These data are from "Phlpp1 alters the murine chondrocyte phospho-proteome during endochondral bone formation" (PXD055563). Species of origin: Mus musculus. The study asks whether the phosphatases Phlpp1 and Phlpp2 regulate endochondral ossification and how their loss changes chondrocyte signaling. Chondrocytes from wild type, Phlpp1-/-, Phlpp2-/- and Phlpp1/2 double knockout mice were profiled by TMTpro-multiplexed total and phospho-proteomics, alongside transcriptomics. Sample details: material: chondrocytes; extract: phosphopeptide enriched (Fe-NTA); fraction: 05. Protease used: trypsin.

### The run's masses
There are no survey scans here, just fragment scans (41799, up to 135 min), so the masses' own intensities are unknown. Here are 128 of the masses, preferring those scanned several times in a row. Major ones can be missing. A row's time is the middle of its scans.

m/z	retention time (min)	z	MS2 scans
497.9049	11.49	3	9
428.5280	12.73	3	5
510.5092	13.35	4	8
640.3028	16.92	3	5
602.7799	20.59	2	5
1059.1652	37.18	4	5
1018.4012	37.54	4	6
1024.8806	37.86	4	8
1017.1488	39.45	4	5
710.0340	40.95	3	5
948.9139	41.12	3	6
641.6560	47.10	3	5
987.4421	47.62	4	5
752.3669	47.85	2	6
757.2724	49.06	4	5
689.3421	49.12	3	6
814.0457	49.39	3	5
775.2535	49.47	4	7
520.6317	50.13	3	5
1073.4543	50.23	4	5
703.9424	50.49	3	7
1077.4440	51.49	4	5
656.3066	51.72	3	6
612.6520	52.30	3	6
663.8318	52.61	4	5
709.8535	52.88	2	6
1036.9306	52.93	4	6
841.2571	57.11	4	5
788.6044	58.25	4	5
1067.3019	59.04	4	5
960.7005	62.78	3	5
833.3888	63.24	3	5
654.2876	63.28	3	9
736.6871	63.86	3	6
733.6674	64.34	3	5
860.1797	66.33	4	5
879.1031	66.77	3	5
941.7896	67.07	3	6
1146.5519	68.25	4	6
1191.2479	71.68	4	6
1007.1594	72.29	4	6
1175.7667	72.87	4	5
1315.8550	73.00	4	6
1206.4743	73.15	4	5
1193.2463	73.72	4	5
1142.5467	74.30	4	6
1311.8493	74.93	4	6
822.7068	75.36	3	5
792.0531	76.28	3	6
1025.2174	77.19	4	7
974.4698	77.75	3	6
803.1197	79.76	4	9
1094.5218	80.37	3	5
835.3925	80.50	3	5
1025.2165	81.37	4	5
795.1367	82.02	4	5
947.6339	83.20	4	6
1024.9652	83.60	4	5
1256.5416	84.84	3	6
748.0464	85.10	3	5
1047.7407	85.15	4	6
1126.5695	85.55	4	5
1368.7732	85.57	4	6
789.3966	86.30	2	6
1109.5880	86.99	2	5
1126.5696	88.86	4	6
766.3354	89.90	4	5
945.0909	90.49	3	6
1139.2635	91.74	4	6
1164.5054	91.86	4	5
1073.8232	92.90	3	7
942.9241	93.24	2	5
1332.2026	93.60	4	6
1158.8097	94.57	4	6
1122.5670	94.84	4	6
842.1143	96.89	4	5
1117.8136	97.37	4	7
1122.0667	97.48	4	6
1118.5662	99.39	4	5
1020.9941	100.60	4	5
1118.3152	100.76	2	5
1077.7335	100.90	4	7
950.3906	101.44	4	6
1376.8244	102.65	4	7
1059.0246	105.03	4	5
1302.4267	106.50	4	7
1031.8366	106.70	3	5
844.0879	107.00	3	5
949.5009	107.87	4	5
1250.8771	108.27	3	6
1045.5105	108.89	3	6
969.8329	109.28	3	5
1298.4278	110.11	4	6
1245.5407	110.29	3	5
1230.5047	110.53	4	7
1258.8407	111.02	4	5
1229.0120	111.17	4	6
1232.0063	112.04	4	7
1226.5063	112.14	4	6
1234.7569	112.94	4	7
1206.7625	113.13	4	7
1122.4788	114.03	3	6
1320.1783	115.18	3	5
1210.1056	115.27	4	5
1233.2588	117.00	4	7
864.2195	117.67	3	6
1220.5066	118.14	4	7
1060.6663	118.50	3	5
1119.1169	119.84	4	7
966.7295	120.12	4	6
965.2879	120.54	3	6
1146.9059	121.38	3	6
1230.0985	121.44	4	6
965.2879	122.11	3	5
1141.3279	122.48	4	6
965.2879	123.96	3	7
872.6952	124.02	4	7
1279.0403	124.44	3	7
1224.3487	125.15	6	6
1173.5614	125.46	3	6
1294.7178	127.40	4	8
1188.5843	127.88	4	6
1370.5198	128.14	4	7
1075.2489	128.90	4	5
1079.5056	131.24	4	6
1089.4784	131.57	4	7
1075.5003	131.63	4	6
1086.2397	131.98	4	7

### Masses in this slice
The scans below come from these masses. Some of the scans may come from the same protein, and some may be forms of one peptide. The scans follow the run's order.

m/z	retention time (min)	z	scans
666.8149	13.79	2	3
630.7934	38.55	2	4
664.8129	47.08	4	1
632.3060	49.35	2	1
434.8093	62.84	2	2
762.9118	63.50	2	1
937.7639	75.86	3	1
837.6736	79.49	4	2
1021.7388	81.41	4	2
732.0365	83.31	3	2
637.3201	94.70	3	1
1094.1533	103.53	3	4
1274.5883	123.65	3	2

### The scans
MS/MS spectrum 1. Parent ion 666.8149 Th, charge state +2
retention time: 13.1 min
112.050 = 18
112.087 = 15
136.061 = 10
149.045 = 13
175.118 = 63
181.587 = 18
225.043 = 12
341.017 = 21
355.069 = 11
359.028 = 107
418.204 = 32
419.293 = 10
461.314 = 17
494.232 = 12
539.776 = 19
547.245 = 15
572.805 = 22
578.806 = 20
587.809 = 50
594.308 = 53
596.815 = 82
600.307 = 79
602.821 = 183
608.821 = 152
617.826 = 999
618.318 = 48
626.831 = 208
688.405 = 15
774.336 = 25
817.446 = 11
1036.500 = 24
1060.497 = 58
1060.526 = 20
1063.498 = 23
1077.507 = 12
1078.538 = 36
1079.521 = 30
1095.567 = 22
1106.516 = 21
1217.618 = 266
Explained peaks:
| m/z | ion |
|---|---|
| 112.087 | imm(R-NH3) |
| 175.118 | y1+ |
| 418.204 | y3+ |
| 461.314 | b1+ |
| 547.245 | y4+ |
| 617.826 | precursor-H3PO4++ |
| 688.405 | b4-H3PO4+ |
| 774.336 | y7-H3PO4+ |
| 817.446 | b5-H3PO4+ |
| 1060.526 | b7-H3PO4+ |
Candidates, best first: {"(+304.21)-RASS(+79.97)ENER": "leaning, 65%", "(+304.21)-RAS(+79.97)SENER": "doubtful, 35%"}
Same sequence; the site is what is uncertain.
Protein: UV radiation resistance-associated protein (Uvrag, Q8K245)

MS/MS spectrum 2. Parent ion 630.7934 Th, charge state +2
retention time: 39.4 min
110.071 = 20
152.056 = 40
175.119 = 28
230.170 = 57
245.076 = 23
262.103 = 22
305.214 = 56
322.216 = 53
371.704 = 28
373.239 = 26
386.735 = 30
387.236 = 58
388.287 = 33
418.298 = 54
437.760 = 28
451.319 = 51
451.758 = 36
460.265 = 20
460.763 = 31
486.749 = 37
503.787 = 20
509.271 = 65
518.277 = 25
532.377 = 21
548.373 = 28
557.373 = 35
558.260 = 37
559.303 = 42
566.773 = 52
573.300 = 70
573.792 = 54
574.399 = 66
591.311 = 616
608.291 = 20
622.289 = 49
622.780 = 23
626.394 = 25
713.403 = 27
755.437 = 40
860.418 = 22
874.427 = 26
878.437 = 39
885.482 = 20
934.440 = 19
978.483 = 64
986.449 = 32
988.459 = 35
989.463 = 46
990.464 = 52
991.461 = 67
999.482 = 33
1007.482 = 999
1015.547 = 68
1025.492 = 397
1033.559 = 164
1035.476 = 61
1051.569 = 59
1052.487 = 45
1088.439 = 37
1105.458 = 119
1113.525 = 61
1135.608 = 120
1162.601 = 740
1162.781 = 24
Explained peaks:
| m/z | ion |
|---|---|
| 245.076 | y2-NH3+ |
| 262.103 | y2+ |
| 305.214 | intact tag |
| 386.735 | b4-H3PO4++ |
| 418.298 | b1+ |
| 557.373 | b2-NH3+ |
| 574.399 | b2+ |
| 713.403 | a3+ |
| 999.482 | b5+ |
| 1015.547 | b6-H3PO4+ |
| 1113.525 | b6+ |
Candidates, best first: {"(+304.21)-LRS(+79.97)EENE": "fairly confident, 90%"}
Protein: Large ribosomal subunit protein eL32 (Rpl32, P62911)

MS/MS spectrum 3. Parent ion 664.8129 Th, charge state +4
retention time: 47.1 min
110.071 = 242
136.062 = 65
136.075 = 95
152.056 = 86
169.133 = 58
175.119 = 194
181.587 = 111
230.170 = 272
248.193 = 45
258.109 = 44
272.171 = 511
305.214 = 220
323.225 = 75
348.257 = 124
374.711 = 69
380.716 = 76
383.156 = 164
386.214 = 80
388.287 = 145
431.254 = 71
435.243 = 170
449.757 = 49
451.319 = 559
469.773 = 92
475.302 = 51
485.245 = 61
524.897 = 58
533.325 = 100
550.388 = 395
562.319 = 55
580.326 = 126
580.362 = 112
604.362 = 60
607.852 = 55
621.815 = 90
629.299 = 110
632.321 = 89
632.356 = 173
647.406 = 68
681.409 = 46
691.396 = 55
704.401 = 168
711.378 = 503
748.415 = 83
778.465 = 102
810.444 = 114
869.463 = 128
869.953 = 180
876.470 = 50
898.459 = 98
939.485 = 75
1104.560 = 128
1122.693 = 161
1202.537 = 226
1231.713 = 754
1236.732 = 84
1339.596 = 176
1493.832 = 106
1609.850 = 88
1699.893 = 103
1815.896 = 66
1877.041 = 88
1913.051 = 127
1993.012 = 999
Explained peaks:
| m/z | ion |
|---|---|
| 110.071 | imm(H) |
| 136.075 | imm(Y) |
| 175.119 | y1+ |
| 305.214 | intact tag |
| 386.214 | y3+ |
| 704.401 | b4-H3PO4+ |
| 711.378 | y6+ |
| 810.444 | y7+ |
| 939.485 | y8+ |
| 1104.560 | b8-H3PO4+ |
| 1202.537 | b8+ |
| 1339.596 | b9+ |
Candidates, best first: {"(+304.21)-SRSS(+79.97)PSTDHYSQEVPVEPNR": "tentative, 55%", "(+304.21)-SRS(+79.97)SPSTDHYSQEVPVEPNR": "doubtful, 15%", "(+304.21)-S(+79.97)RSSPSTDHYSQEVPVEPNR": "doubtful, 10%", "(+304.21)-SRSSPS(+79.97)TDHYSQEVPVEPNR": "doubtful, 10%"}
Same sequence; the site is what is uncertain.
Protein: Protein Shroom2 (Shroom2, A2ALU4)

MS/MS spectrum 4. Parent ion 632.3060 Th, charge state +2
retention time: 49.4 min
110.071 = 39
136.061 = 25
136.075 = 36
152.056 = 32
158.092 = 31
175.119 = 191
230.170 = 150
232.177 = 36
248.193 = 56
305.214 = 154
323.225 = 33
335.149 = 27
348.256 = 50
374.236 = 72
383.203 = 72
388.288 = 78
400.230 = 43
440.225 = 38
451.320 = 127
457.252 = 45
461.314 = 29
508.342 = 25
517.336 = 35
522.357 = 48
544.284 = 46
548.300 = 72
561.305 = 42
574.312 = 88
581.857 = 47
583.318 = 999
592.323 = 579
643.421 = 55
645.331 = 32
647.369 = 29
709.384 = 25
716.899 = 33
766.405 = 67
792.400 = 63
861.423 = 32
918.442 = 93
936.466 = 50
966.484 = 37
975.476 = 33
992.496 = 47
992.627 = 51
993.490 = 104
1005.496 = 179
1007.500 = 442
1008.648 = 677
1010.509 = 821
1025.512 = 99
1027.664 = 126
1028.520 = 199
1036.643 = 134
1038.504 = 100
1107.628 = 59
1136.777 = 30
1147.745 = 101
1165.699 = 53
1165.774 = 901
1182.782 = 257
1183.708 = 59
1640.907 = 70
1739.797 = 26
Explained peaks:
| m/z | ion |
|---|---|
| 158.092 | y1-NH3+ |
| 175.119 | y1+ |
| 305.214 | intact tag |
| 383.203 | y4-NH3+ |
| 400.230 | y4+ |
| 440.225 | y5-NH3+ |
| 457.252 | y5+ |
| 544.284 | y6+ |
| 583.318 | precursor-H3PO4++ |
| 645.331 | y7+ |
| 709.384 | b4-H3PO4+ |
| 766.405 | b5-H3PO4+ |
| 792.400 | y8+ |
Candidates, best first: {"(+304.21)-S(+79.97)FTSGPGAR": "confident, 99%"}
Protein: Keratin, type II cytoskeletal 8 (Krt8, P11679) (or a close relative)

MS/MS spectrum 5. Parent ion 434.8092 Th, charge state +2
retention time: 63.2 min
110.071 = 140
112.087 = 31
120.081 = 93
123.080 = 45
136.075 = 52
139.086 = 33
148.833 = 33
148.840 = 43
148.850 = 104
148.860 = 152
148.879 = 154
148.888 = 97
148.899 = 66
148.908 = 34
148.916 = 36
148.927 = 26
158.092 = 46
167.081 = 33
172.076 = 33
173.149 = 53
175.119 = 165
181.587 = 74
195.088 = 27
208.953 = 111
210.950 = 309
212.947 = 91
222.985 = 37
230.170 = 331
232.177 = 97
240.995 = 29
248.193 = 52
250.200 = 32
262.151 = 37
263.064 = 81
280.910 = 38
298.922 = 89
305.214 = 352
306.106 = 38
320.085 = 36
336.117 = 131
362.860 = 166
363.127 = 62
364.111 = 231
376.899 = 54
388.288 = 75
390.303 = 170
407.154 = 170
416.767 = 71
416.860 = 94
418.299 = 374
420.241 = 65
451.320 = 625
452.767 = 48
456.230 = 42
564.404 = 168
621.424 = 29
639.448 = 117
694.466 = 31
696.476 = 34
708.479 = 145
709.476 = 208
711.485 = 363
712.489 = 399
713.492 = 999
Explained peaks: -
Candidates, best first: none found

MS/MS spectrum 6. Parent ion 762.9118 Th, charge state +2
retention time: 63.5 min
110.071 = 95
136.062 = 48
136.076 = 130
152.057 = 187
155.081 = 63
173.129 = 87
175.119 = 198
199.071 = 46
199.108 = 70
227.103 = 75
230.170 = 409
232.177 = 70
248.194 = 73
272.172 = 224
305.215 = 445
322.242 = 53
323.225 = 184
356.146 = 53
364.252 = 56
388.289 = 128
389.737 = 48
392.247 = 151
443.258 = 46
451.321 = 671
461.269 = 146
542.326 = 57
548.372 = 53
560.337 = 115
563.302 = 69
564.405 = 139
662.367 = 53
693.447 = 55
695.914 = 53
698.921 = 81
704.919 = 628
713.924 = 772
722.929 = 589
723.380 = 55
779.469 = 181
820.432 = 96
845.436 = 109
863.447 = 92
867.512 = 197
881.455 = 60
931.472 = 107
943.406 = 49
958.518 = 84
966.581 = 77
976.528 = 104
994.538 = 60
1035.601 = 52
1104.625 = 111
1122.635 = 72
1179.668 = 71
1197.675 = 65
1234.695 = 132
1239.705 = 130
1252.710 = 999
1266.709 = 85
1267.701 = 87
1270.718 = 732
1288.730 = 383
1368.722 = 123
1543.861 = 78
Explained peaks:
| m/z | ion |
|---|---|
| 305.215 | intact tag |
| 364.252 | a1+ |
| 392.247 | b1+ |
| 451.321 | y1+ |
| 461.269 | b2-H3PO4+ |
| 560.337 | b3-H3PO4+ |
| 564.405 | y2+ |
| 693.447 | y3+ |
| 713.924 | precursor-H3PO4++ |
| 863.447 | b6-H3PO4+ |
| 867.512 | y5+ |
| 943.406 | b6-H2O+ |
| 966.581 | y6+ |
| 976.528 | b7-H3PO4+ |
| 1035.601 | y7-H3PO4+ |
Candidates, best first: {"(+304.21)-SS(+79.97)VSSEIK(+304.21)": "confident, 99%"}
Protein: Histone-lysine N-methyltransferase 2C (Kmt2c, Q8BRH4)

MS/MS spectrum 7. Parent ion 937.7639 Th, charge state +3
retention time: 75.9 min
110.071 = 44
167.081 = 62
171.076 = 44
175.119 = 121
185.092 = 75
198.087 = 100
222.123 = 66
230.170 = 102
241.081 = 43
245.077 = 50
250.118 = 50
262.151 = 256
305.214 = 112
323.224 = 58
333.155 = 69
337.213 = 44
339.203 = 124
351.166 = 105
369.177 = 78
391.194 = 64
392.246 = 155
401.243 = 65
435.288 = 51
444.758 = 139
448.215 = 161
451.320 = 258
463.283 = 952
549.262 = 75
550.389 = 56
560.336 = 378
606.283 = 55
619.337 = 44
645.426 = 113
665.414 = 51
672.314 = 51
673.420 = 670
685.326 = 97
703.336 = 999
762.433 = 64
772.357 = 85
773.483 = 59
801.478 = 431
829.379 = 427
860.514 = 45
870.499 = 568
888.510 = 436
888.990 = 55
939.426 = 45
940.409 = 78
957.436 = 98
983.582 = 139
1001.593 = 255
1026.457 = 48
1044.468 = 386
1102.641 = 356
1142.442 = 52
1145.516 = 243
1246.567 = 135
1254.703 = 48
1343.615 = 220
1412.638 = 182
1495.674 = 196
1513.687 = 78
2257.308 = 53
Explained peaks:
| m/z | ion |
|---|---|
| 175.119 | y1+ |
| 262.151 | y2+ |
| 305.214 | intact tag |
| 339.203 | internal-PLQ |
| 391.194 | y3+ |
| 392.246 | b1+ |
| 435.288 | a2+ |
| 448.215 | y4+ |
| 463.283 | b2+ |
| 549.262 | y5+ |
| 560.336 | b3+ |
| 606.283 | y6+ |
| 645.426 | a4+ |
| 672.314 | y14-H3PO4++ |
| 673.420 | b4+ |
| 685.326 | y7-H2O+ |
| 703.336 | y7+ |
| 772.357 | y8-H3PO4+ |
| 773.483 | a5+ |
| 801.478 | b5+ |
| 829.379 | y9-H3PO4+ |
| 860.514 | a6+ |
| 870.499 | b6-H2O+ |
| 888.510 | b6+ |
| 957.436 | y10-H3PO4+ |
| 983.582 | b7-H2O+ |
| 1001.593 | b7+ |
| 1044.468 | y11-H3PO4+ |
| 1102.641 | b8+ |
| 1142.442 | y11+ |
| 1145.516 | y12-H3PO4+ |
| 1246.567 | y13-H3PO4+ |
| 1343.615 | y14-H3PO4+ |
Candidates, best first: {"(+304.21)-SAPLQSLTTS(+79.97)PTTSQGS(+79.97)PGTGESR": "fairly confident, 95%"}
Protein: Ubiquitin carboxyl-terminal hydrolase 36 (Usp36, B1AQJ2)

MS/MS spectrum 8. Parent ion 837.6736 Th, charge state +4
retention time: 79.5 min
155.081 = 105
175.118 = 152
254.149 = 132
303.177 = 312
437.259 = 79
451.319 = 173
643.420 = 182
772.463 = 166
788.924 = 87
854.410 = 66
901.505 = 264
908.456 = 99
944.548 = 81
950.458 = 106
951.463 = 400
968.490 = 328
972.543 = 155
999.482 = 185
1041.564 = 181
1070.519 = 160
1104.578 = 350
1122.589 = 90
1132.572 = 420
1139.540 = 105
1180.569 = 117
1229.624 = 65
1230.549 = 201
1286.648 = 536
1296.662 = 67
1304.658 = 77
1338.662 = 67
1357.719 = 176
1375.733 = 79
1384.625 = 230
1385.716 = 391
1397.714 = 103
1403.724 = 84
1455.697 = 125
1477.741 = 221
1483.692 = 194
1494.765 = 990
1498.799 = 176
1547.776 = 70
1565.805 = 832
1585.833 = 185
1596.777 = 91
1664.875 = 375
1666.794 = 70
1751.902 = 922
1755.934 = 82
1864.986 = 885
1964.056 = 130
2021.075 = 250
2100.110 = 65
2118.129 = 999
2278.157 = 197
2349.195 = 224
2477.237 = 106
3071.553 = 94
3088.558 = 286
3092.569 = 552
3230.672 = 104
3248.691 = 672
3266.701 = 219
Explained peaks:
| m/z | ion |
|---|---|
| 155.081 | internal-PG |
| 175.118 | y1+ |
| 254.149 | internal-PGV |
| 303.177 | y2+ |
| 643.420 | b3-H3PO4+ |
| 772.463 | b4-H3PO4+ |
| 854.410 | y7-NH3+ |
| 901.505 | b5-H3PO4+ |
| 951.463 | y8-NH3+ |
| 968.490 | y8+ |
| 972.543 | b6-H3PO4+ |
| 999.482 | b5+ |
| 1070.519 | b6+ |
| 1132.572 | b7-H3PO4+ |
| 1180.569 | y10-NH3+ |
| 1229.624 | b8-H3PO4+ |
| 1230.549 | b7+ |
| 1286.648 | b9-H3PO4+ |
| 1296.662 | y11+ |
| 1338.662 | y25-H3PO4++ |
| 1384.625 | b9+ |
| 1385.716 | b10-H3PO4+ |
| 1397.714 | y12+ |
| 1455.697 | a10+ |
| 1477.741 | y13-NH3+ |
| 1483.692 | b10+ |
| 1494.765 | y13+ |
| 1498.799 | b11-H3PO4+ |
| 1565.805 | y14+ |
| 1585.833 | b12-H3PO4+ |
| 1596.777 | b11+ |
| 1664.875 | y15+ |
| 1666.794 | b12-NH3+ |
| 1751.902 | y16+ |
| 1755.934 | b14-H3PO4+ |
| 1864.986 | y17+ |
| 1964.056 | y18+ |
| 2021.075 | y19+ |
| 2100.110 | y20-H2O+ |
| 2118.129 | y20+ |
| 2278.157 | y21+ |
| 2349.195 | y22+ |
| 2477.237 | b20+ |
Candidates, best first: {"(+304.21)-RLS(+79.97)EEAC(+57.02)PGVLSVAPTVTQPPGREEQR": "confident, 99%"}
Protein: A-kinase anchor protein 1, mitochondrial (Akap1, O08715)

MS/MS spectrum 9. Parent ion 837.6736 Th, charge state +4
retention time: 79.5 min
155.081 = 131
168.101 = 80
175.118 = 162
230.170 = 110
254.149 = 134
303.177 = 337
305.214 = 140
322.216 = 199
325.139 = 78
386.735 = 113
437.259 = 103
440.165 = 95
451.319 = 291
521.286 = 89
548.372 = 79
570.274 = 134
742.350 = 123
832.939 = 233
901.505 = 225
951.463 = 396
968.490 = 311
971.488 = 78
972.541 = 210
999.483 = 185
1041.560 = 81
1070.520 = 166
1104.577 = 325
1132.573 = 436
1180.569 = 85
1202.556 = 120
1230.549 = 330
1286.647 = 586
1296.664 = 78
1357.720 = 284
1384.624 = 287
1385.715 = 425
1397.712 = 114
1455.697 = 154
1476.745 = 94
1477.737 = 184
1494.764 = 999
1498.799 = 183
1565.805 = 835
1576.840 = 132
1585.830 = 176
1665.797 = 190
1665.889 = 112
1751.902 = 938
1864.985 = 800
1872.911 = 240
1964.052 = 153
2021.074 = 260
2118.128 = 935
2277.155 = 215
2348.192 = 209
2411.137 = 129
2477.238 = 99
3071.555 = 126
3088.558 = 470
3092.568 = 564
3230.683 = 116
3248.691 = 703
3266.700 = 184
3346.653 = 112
The same precursor as scan 8 and at about the same time. Shared peaks include that scan's y12+, y13+, y14+, y16+, y17+, y18+, y19+ and y20+.
Explained peaks:
| m/z | ion |
|---|---|
| 155.081 | internal-PG |
| 175.118 | y1+ |
| 254.149 | internal-PGV |
| 303.177 | y2+ |
| 305.214 | intact tag |
| 322.216 | b3-H3PO4++ |
| 386.735 | b4-H3PO4++ |
| 742.350 | b10++ |
| 832.939 | y15++ |
| 901.505 | b5-H3PO4+ |
| 951.463 | y8-NH3+ |
| 968.490 | y8+ |
| 971.488 | a5+ |
| 972.541 | b6-H3PO4+ |
| 999.483 | b5+ |
| 1070.520 | b6+ |
| 1132.573 | b7-H3PO4+ |
| 1180.569 | y10-NH3+ |
| 1202.556 | a7+ |
| 1230.549 | b7+ |
| 1286.647 | b9-H3PO4+ |
| 1296.664 | y11+ |
| 1384.624 | b9+ |
| 1385.715 | b10-H3PO4+ |
| 1397.712 | y12+ |
| 1476.745 | y13-H2O+ |
| 1477.737 | y13-NH3+ |
| 1494.764 | y13+ |
| 1498.799 | b11-H3PO4+ |
| 1565.805 | y14+ |
| 1585.830 | b12-H3PO4+ |
| 1665.797 | b12-H2O+ |
| 1751.902 | y16+ |
| 1864.985 | y17+ |
| 1964.052 | y18+ |
| 2021.074 | y19+ |
| 2118.128 | y20+ |
| 2477.238 | b20+ |
Candidates, best first: {"(+304.21)-RLS(+79.97)EEAC(+57.02)PGVLSVAPTVTQPPGREEQR": "confident, 99%"}
Protein: A-kinase anchor protein 1, mitochondrial (Akap1, O08715)

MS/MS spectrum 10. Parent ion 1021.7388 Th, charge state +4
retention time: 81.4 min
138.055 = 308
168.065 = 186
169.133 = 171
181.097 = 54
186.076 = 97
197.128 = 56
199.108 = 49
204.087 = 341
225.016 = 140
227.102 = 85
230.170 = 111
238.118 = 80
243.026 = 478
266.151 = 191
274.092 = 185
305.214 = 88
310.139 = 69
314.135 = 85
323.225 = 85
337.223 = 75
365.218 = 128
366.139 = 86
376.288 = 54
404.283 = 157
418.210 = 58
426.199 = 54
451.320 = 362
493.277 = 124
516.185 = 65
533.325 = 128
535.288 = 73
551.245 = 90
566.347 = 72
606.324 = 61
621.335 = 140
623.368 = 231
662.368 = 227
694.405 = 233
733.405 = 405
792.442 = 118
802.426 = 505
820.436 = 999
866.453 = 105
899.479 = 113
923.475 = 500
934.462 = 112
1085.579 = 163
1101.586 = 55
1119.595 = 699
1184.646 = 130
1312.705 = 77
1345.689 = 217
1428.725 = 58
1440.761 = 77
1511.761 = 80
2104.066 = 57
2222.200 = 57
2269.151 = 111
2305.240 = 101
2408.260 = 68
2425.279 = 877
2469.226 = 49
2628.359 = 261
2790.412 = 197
Explained peaks:
| m/z | ion |
|---|---|
| 169.133 | internal-PV-CO |
| 181.097 | internal-PT-H2O |
| 197.128 | internal-PV |
| 199.108 | internal-PT |
| 227.102 | internal-PE |
| 266.151 | internal-PPA |
| 305.214 | intact tag |
| 314.135 | internal-PTD |
| 365.218 | internal-PPAV |
| 376.288 | a1+ |
| 404.283 | b1+ |
| 426.199 | internal-PVGGD |
| 451.320 | y1+ |
| 493.277 | internal-PPAVQ |
| 533.325 | b2+ |
| 566.347 | y2+ |
| 621.335 | internal-PPAVQQ |
| 623.368 | y3+ |
| 662.368 | b3+ |
| 694.405 | y4+ |
| 733.405 | b4+ |
| 792.442 | a5+ |
| 802.426 | b5-H2O+ |
| 820.436 | b5+ |
| 866.453 | y6+ |
| 899.479 | b6-H2O+ |
| 923.475 | y7+ |
| 1085.579 | b8+ |
| 1101.586 | y9-H2O+ |
| 1119.595 | y9+ |
| 1184.646 | b9+ |
| 1312.705 | b10+ |
| 1345.689 | y11+ |
| 1428.725 | y12-H3PO4+ |
| 1440.761 | b11+ |
Candidates, best first: {"(+304.21)-VEEASPPAVQQPTDPAS(+79.97)PTVATT(+79.97)PEPVGGDAGDK(+304.21)": "leaning, 65%", "(+304.21)-VEEASPPAVQQPT(+79.97)DPASPTVATT(+79.97)PEPVGGDAGDK(+304.21)": "doubtful, 10%", "(+304.21)-VEEASPPAVQQPTDPASPT(+79.97)VATT(+79.97)PEPVGGDAGDK(+304.21)": "doubtful, 5%", "(+304.21)-VEEASPPAVQQPTDPASPTVAT(+79.97)T(+79.97)PEPVGGDAGDK(+304.21)": "doubtful, 5%"}
Same sequence; the site is what is uncertain.
Protein: DNA (cytosine-5)-methyltransferase 3A (Dnmt3a, O88508)

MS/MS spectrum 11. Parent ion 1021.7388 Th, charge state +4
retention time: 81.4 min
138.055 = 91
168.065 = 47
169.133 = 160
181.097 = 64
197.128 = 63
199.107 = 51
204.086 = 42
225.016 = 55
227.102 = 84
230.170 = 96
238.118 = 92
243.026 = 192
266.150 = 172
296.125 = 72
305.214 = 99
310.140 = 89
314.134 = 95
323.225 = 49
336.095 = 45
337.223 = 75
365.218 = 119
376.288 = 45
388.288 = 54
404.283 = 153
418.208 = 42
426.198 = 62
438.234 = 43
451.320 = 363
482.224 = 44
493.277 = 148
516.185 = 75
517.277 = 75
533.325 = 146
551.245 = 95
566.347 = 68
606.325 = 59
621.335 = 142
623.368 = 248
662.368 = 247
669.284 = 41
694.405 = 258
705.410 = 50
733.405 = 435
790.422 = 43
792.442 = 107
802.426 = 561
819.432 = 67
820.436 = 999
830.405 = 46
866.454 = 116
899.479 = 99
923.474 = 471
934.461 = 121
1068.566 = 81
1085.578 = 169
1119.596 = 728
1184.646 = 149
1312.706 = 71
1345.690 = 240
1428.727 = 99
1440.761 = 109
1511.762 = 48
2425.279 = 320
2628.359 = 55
Explained peaks:
| m/z | ion |
|---|---|
| 169.133 | internal-PV-CO |
| 181.097 | internal-PT-H2O |
| 197.128 | internal-PV |
| 199.107 | internal-PT |
| 227.102 | internal-PE |
| 266.150 | internal-PPA |
| 296.125 | internal-PTD-H2O |
| 305.214 | intact tag |
| 314.134 | internal-PTD |
| 336.095 | internal-PAS(+79.97) |
| 365.218 | internal-PPAV |
| 376.288 | a1+ |
| 404.283 | b1+ |
| 426.198 | internal-PVGGD |
| 451.320 | y1+ |
| 482.224 | internal-PTDPA |
| 493.277 | internal-PPAVQ |
| 533.325 | b2+ |
| 566.347 | y2+ |
| 621.335 | internal-PPAVQQ |
| 623.368 | y3+ |
| 662.368 | b3+ |
| 694.405 | y4+ |
| 705.410 | a4+ |
| 733.405 | b4+ |
| 792.442 | a5+ |
| 802.426 | b5-H2O+ |
| 820.436 | b5+ |
| 866.454 | y6+ |
| 899.479 | b6-H2O+ |
| 923.474 | y7+ |
| 1085.578 | b8+ |
| 1119.596 | y9+ |
| 1184.646 | b9+ |
| 1312.706 | b10+ |
| 1345.690 | y11+ |
| 1428.727 | y12-H3PO4+ |
| 1440.761 | b11+ |
Candidates, best first: {"(+304.21)-VEEASPPAVQQPTDPAS(+79.97)PTVATT(+79.97)PEPVGGDAGDK(+304.21)": "leaning, 65%", "(+304.21)-VEEASPPAVQQPT(+79.97)DPASPTVATT(+79.97)PEPVGGDAGDK(+304.21)": "doubtful, 10%", "(+304.21)-VEEASPPAVQQPTDPASPT(+79.97)VATT(+79.97)PEPVGGDAGDK(+304.21)": "doubtful, 10%", "(+304.21)-VEEASPPAVQQPTDPASPTVAT(+79.97)T(+79.97)PEPVGGDAGDK(+304.21)": "doubtful, 5%"}
Same sequence; the site is what is uncertain.
Protein: DNA (cytosine-5)-methyltransferase 3A (Dnmt3a, O88508)

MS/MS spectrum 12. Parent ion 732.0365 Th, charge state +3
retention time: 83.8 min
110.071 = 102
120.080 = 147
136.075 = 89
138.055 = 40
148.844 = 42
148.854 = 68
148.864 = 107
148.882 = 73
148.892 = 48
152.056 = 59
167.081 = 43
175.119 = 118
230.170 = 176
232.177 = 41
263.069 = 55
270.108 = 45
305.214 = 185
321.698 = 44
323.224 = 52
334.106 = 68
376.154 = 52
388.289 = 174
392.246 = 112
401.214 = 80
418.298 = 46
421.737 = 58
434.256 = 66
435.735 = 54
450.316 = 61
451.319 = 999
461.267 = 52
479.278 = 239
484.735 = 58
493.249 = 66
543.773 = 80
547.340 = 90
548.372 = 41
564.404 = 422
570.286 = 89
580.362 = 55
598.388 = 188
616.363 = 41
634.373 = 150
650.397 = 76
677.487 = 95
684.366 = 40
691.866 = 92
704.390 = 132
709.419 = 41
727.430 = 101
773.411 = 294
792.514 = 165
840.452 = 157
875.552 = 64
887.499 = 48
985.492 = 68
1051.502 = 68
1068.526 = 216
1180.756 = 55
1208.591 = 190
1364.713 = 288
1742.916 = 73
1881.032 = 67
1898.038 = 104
Explained peaks:
| m/z | ion |
|---|---|
| 305.214 | intact tag |
| 334.106 | internal-AM(+15.99)D |
| 376.154 | internal-M(+15.99)DL |
| 392.246 | b1+ |
| 451.319 | y1+ |
| 461.267 | b2-H2O+ |
| 479.278 | b2+ |
| 564.404 | y2+ |
| 677.487 | y3+ |
| 704.390 | b4+ |
| 773.411 | b5-H3PO4+ |
| 792.514 | y4+ |
| 875.552 | y5-CH4SO+ |
| 985.492 | b7-H3PO4+ |
Candidates, best first: {"(+304.21)-SSPQS(+79.97)PDTAM(+15.99)DLLK(+304.21)": "confident, 99%"}
Protein: High mobility group protein 2-like 1 (Hmgxb4, Q80Y32)

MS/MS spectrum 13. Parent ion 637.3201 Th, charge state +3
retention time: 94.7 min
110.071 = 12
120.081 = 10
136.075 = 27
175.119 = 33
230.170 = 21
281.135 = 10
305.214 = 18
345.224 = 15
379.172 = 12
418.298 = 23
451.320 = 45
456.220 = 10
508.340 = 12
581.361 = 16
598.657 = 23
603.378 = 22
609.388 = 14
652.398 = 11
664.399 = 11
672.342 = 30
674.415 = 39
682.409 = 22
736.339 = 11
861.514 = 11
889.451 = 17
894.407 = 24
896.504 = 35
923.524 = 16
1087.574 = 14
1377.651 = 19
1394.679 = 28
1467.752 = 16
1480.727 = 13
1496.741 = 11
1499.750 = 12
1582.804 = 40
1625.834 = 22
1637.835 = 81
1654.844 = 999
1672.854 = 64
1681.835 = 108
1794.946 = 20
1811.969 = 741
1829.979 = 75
Explained peaks: -
Candidates, best first: no confident match

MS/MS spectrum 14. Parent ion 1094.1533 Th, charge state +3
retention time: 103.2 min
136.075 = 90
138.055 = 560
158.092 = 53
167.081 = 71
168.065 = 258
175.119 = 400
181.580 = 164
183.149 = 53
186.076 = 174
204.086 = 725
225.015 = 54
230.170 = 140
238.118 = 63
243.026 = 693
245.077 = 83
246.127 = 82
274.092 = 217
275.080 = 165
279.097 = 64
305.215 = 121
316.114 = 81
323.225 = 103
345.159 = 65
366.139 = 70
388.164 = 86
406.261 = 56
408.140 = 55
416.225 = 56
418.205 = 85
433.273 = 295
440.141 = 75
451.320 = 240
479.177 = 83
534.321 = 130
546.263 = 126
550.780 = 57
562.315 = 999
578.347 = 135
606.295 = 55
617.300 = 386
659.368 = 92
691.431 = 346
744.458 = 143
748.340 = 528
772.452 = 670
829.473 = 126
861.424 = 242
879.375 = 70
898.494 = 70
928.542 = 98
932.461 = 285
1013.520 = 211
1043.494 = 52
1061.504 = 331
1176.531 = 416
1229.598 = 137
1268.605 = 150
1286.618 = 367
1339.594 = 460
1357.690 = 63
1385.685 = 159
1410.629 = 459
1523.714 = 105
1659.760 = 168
Explained peaks:
| m/z | ion |
|---|---|
| 136.075 | imm(Y) |
| 158.092 | y1-NH3+ |
| 175.119 | y1+ |
| 245.077 | internal-DE |
| 275.080 | internal-NC(+57.02) |
| 279.097 | internal-YD |
| 305.215 | intact tag |
| 316.114 | internal-DEA |
| 345.159 | internal-C(+57.02)LA |
| 388.164 | internal-NC(+57.02)L |
| 408.140 | internal-YDE |
| 418.205 | y3+ |
| 433.273 | b1+ |
| 479.177 | internal-AYDE |
| 534.321 | a2+ |
| 546.263 | y4+ |
| 562.315 | b2+ |
| 617.300 | y5+ |
| 659.368 | b3+ |
| 744.458 | a4+ |
| 748.340 | y6+ |
| 772.452 | b4+ |
| 829.473 | b5+ |
| 861.424 | y7+ |
| 898.494 | b6-H3PO4+ |
| 932.461 | y8+ |
| 1013.520 | b7-H3PO4+ |
| 1043.494 | y9-H2O+ |
| 1061.504 | y9+ |
| 1176.531 | y10+ |
| 1229.598 | b9-H3PO4+ |
| 1286.618 | b10-H3PO4+ |
| 1339.594 | y11+ |
| 1385.685 | b11-H3PO4+ |
| 1410.629 | y12+ |
| 1523.714 | y13+ |
| 1659.760 | b13-H3PO4+ |
Candidates, best first: {"(+304.21)-QEPLGS(+79.97)DSEGVNC(+57.02)LAYDEAIMAQQDR": "leaning, 75%", "(+304.21)-QEPLGSDS(+79.97)EGVNC(+57.02)LAYDEAIMAQQDR": "doubtful, 20%"}
Same sequence; the site is what is uncertain.
Protein: Ubiquitin thioesterase OTUB1 (Otub1, Q7TQI3)

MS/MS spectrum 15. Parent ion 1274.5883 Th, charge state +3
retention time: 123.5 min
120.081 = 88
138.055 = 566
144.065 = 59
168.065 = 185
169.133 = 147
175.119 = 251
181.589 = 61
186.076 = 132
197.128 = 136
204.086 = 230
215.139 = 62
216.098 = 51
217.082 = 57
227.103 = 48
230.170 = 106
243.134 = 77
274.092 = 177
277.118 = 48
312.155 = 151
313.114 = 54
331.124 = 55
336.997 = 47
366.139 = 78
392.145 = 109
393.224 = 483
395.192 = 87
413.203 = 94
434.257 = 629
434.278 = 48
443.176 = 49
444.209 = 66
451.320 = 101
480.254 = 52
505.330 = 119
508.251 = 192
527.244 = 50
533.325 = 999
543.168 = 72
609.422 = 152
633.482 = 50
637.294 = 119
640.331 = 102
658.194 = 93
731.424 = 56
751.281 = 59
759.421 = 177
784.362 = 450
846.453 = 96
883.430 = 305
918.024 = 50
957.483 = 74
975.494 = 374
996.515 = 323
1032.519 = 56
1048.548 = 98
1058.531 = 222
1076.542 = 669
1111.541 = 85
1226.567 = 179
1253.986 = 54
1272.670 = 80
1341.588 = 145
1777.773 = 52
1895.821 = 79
Explained peaks:
| m/z | ion |
|---|---|
| 120.081 | imm(F) |
| 169.133 | internal-VP-CO |
| 175.119 | y1+ |
| 197.128 | internal-VP |
| 215.139 | internal-IE-CO |
| 216.098 | internal-TN |
| 217.082 | internal-ES |
| 227.103 | internal-PE |
| 243.134 | internal-IE |
| 277.118 | internal-FE |
| 312.155 | internal-PVD |
| 313.114 | internal-DTN-H2O |
| 331.124 | internal-DTN |
| 392.145 | internal-FED |
| 393.224 | y3+ |
| 413.203 | internal-VPES |
| 434.257 | b1+ |
| 443.176 | internal-PESE |
| 444.209 | internal-LDTN |
| 505.330 | a2+ |
| 508.251 | y4+ |
| 533.325 | b2+ |
| 637.294 | y5+ |
| 731.424 | a4+ |
| 759.421 | b4+ |
| 784.362 | y6+ |
| 846.453 | b5+ |
| 883.430 | y7+ |
| 957.483 | b6-H2O+ |
| 975.494 | b6+ |
| 996.515 | y8+ |
| 1048.548 | a7+ |
| 1058.531 | b7-H2O+ |
| 1076.542 | b7+ |
| 1111.541 | y9+ |
| 1226.567 | y10+ |
| 1272.670 | b9+ |
| 1341.588 | y11+ |
| 1895.821 | y16-H2O+ |
Candidates, best first: {"(+304.21)-EVPESETPVDT(+79.97)NLIELDTNDDDIVFEDFAR": "tentative, 55%", "(+304.21)-EVPESETPVDTNLIELDT(+79.97)NDDDIVFEDFAR": "tentative, 45%"}
Same sequence; the site is what is uncertain.
Protein: Beta-arrestin-1 (Arrb1, Q8BWG8)

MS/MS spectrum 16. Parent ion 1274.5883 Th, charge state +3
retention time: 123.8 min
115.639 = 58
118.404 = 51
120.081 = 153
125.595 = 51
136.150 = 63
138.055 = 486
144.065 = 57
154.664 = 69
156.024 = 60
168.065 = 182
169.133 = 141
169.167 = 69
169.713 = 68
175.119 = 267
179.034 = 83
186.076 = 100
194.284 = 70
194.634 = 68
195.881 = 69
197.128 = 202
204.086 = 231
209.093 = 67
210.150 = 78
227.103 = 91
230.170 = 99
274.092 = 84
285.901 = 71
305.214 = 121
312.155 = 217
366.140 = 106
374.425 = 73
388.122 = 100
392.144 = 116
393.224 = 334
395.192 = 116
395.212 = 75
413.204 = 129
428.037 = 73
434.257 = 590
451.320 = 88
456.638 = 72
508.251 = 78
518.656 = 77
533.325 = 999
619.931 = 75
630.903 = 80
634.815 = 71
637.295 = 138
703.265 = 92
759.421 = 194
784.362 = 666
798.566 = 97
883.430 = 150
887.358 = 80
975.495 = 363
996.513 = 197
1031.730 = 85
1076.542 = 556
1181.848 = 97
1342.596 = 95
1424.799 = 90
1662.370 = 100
Explained peaks:
| m/z | ion |
|---|---|
| 120.081 | imm(F) |
| 169.133 | internal-VP-CO |
| 175.119 | y1+ |
| 197.128 | internal-VP |
| 209.093 | internal-PE-H2O |
| 227.103 | internal-PE |
| 305.214 | intact tag |
| 312.155 | internal-PVD |
| 392.144 | internal-FED |
| 393.224 | y3+ |
| 413.204 | internal-VPES |
| 434.257 | b1+ |
| 508.251 | y4+ |
| 533.325 | b2+ |
| 637.295 | y5+ |
| 759.421 | b4+ |
| 784.362 | y6+ |
| 883.430 | y7+ |
| 975.495 | b6+ |
| 996.513 | y8+ |
| 1076.542 | b7+ |
Candidates, best first: {"(+304.21)-EVPESETPVDT(+79.97)NLIELDTNDDDIVFEDFAR": "tentative, 55%", "(+304.21)-EVPESETPVDTNLIELDT(+79.97)NDDDIVFEDFAR": "doubtful, 30%", "(+304.21)-EVPESET(+79.97)PVDTNLIELDTNDDDIVFEDFAR": "doubtful, 5%"}
Same sequence; the site is what is uncertain.
Protein: Beta-arrestin-1 (Arrb1, Q8BWG8)

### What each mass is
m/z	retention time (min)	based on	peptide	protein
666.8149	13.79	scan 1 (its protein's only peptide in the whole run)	(+304.21)-RASS(+79.97)ENER (site uncertain)	Uvrag (rests on one peptide)
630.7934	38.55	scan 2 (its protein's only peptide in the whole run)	(+304.21)-LRS(+79.97)EENE	Rpl32 (rests on one peptide)
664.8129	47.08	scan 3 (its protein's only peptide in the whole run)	(+304.21)-SRSS(+79.97)PSTDHYSQEVPVEPNR (site uncertain)	Shroom2 (rests on one peptide)
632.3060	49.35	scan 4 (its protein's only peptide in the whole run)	(+304.21)-S(+79.97)FTSGPGAR	Krt8 (or a close relative) (rests on one peptide)
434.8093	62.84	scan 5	unknown	-
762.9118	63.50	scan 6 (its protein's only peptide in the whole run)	(+304.21)-SS(+79.97)VSSEIK(+304.21)	Kmt2c (rests on one peptide)
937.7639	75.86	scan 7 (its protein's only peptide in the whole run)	(+304.21)-SAPLQSLTTS(+79.97)PTTSQGS(+79.97)PGTGESR	Usp36 (rests on one peptide)
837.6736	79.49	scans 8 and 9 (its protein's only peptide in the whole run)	(+304.21)-RLS(+79.97)EEAC(+57.02)PGVLSVAPTVTQPPGREEQR	Akap1 (rests on one peptide)
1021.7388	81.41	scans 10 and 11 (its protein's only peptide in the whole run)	(+304.21)-VEEASPPAVQQPTDPAS(+79.97)PTVATT(+79.97)PEPVGGDAGDK(+304.21) (site uncertain)	Dnmt3a (rests on one peptide)
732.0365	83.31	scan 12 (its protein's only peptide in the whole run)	(+304.21)-SSPQS(+79.97)PDTAM(+15.99)DLLK(+304.21)	Hmgxb4 (rests on one peptide)
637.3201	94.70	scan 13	unknown	-
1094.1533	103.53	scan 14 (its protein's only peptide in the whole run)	(+304.21)-QEPLGS(+79.97)DSEGVNC(+57.02)LAYDEAIMAQQDR (site uncertain)	Otub1 (rests on one peptide)
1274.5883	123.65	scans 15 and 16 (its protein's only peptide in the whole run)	(+304.21)-EVPESETPVDT(+79.97)NLIELDTNDDDIVFEDFAR (site uncertain)	Arrb1 (rests on one peptide)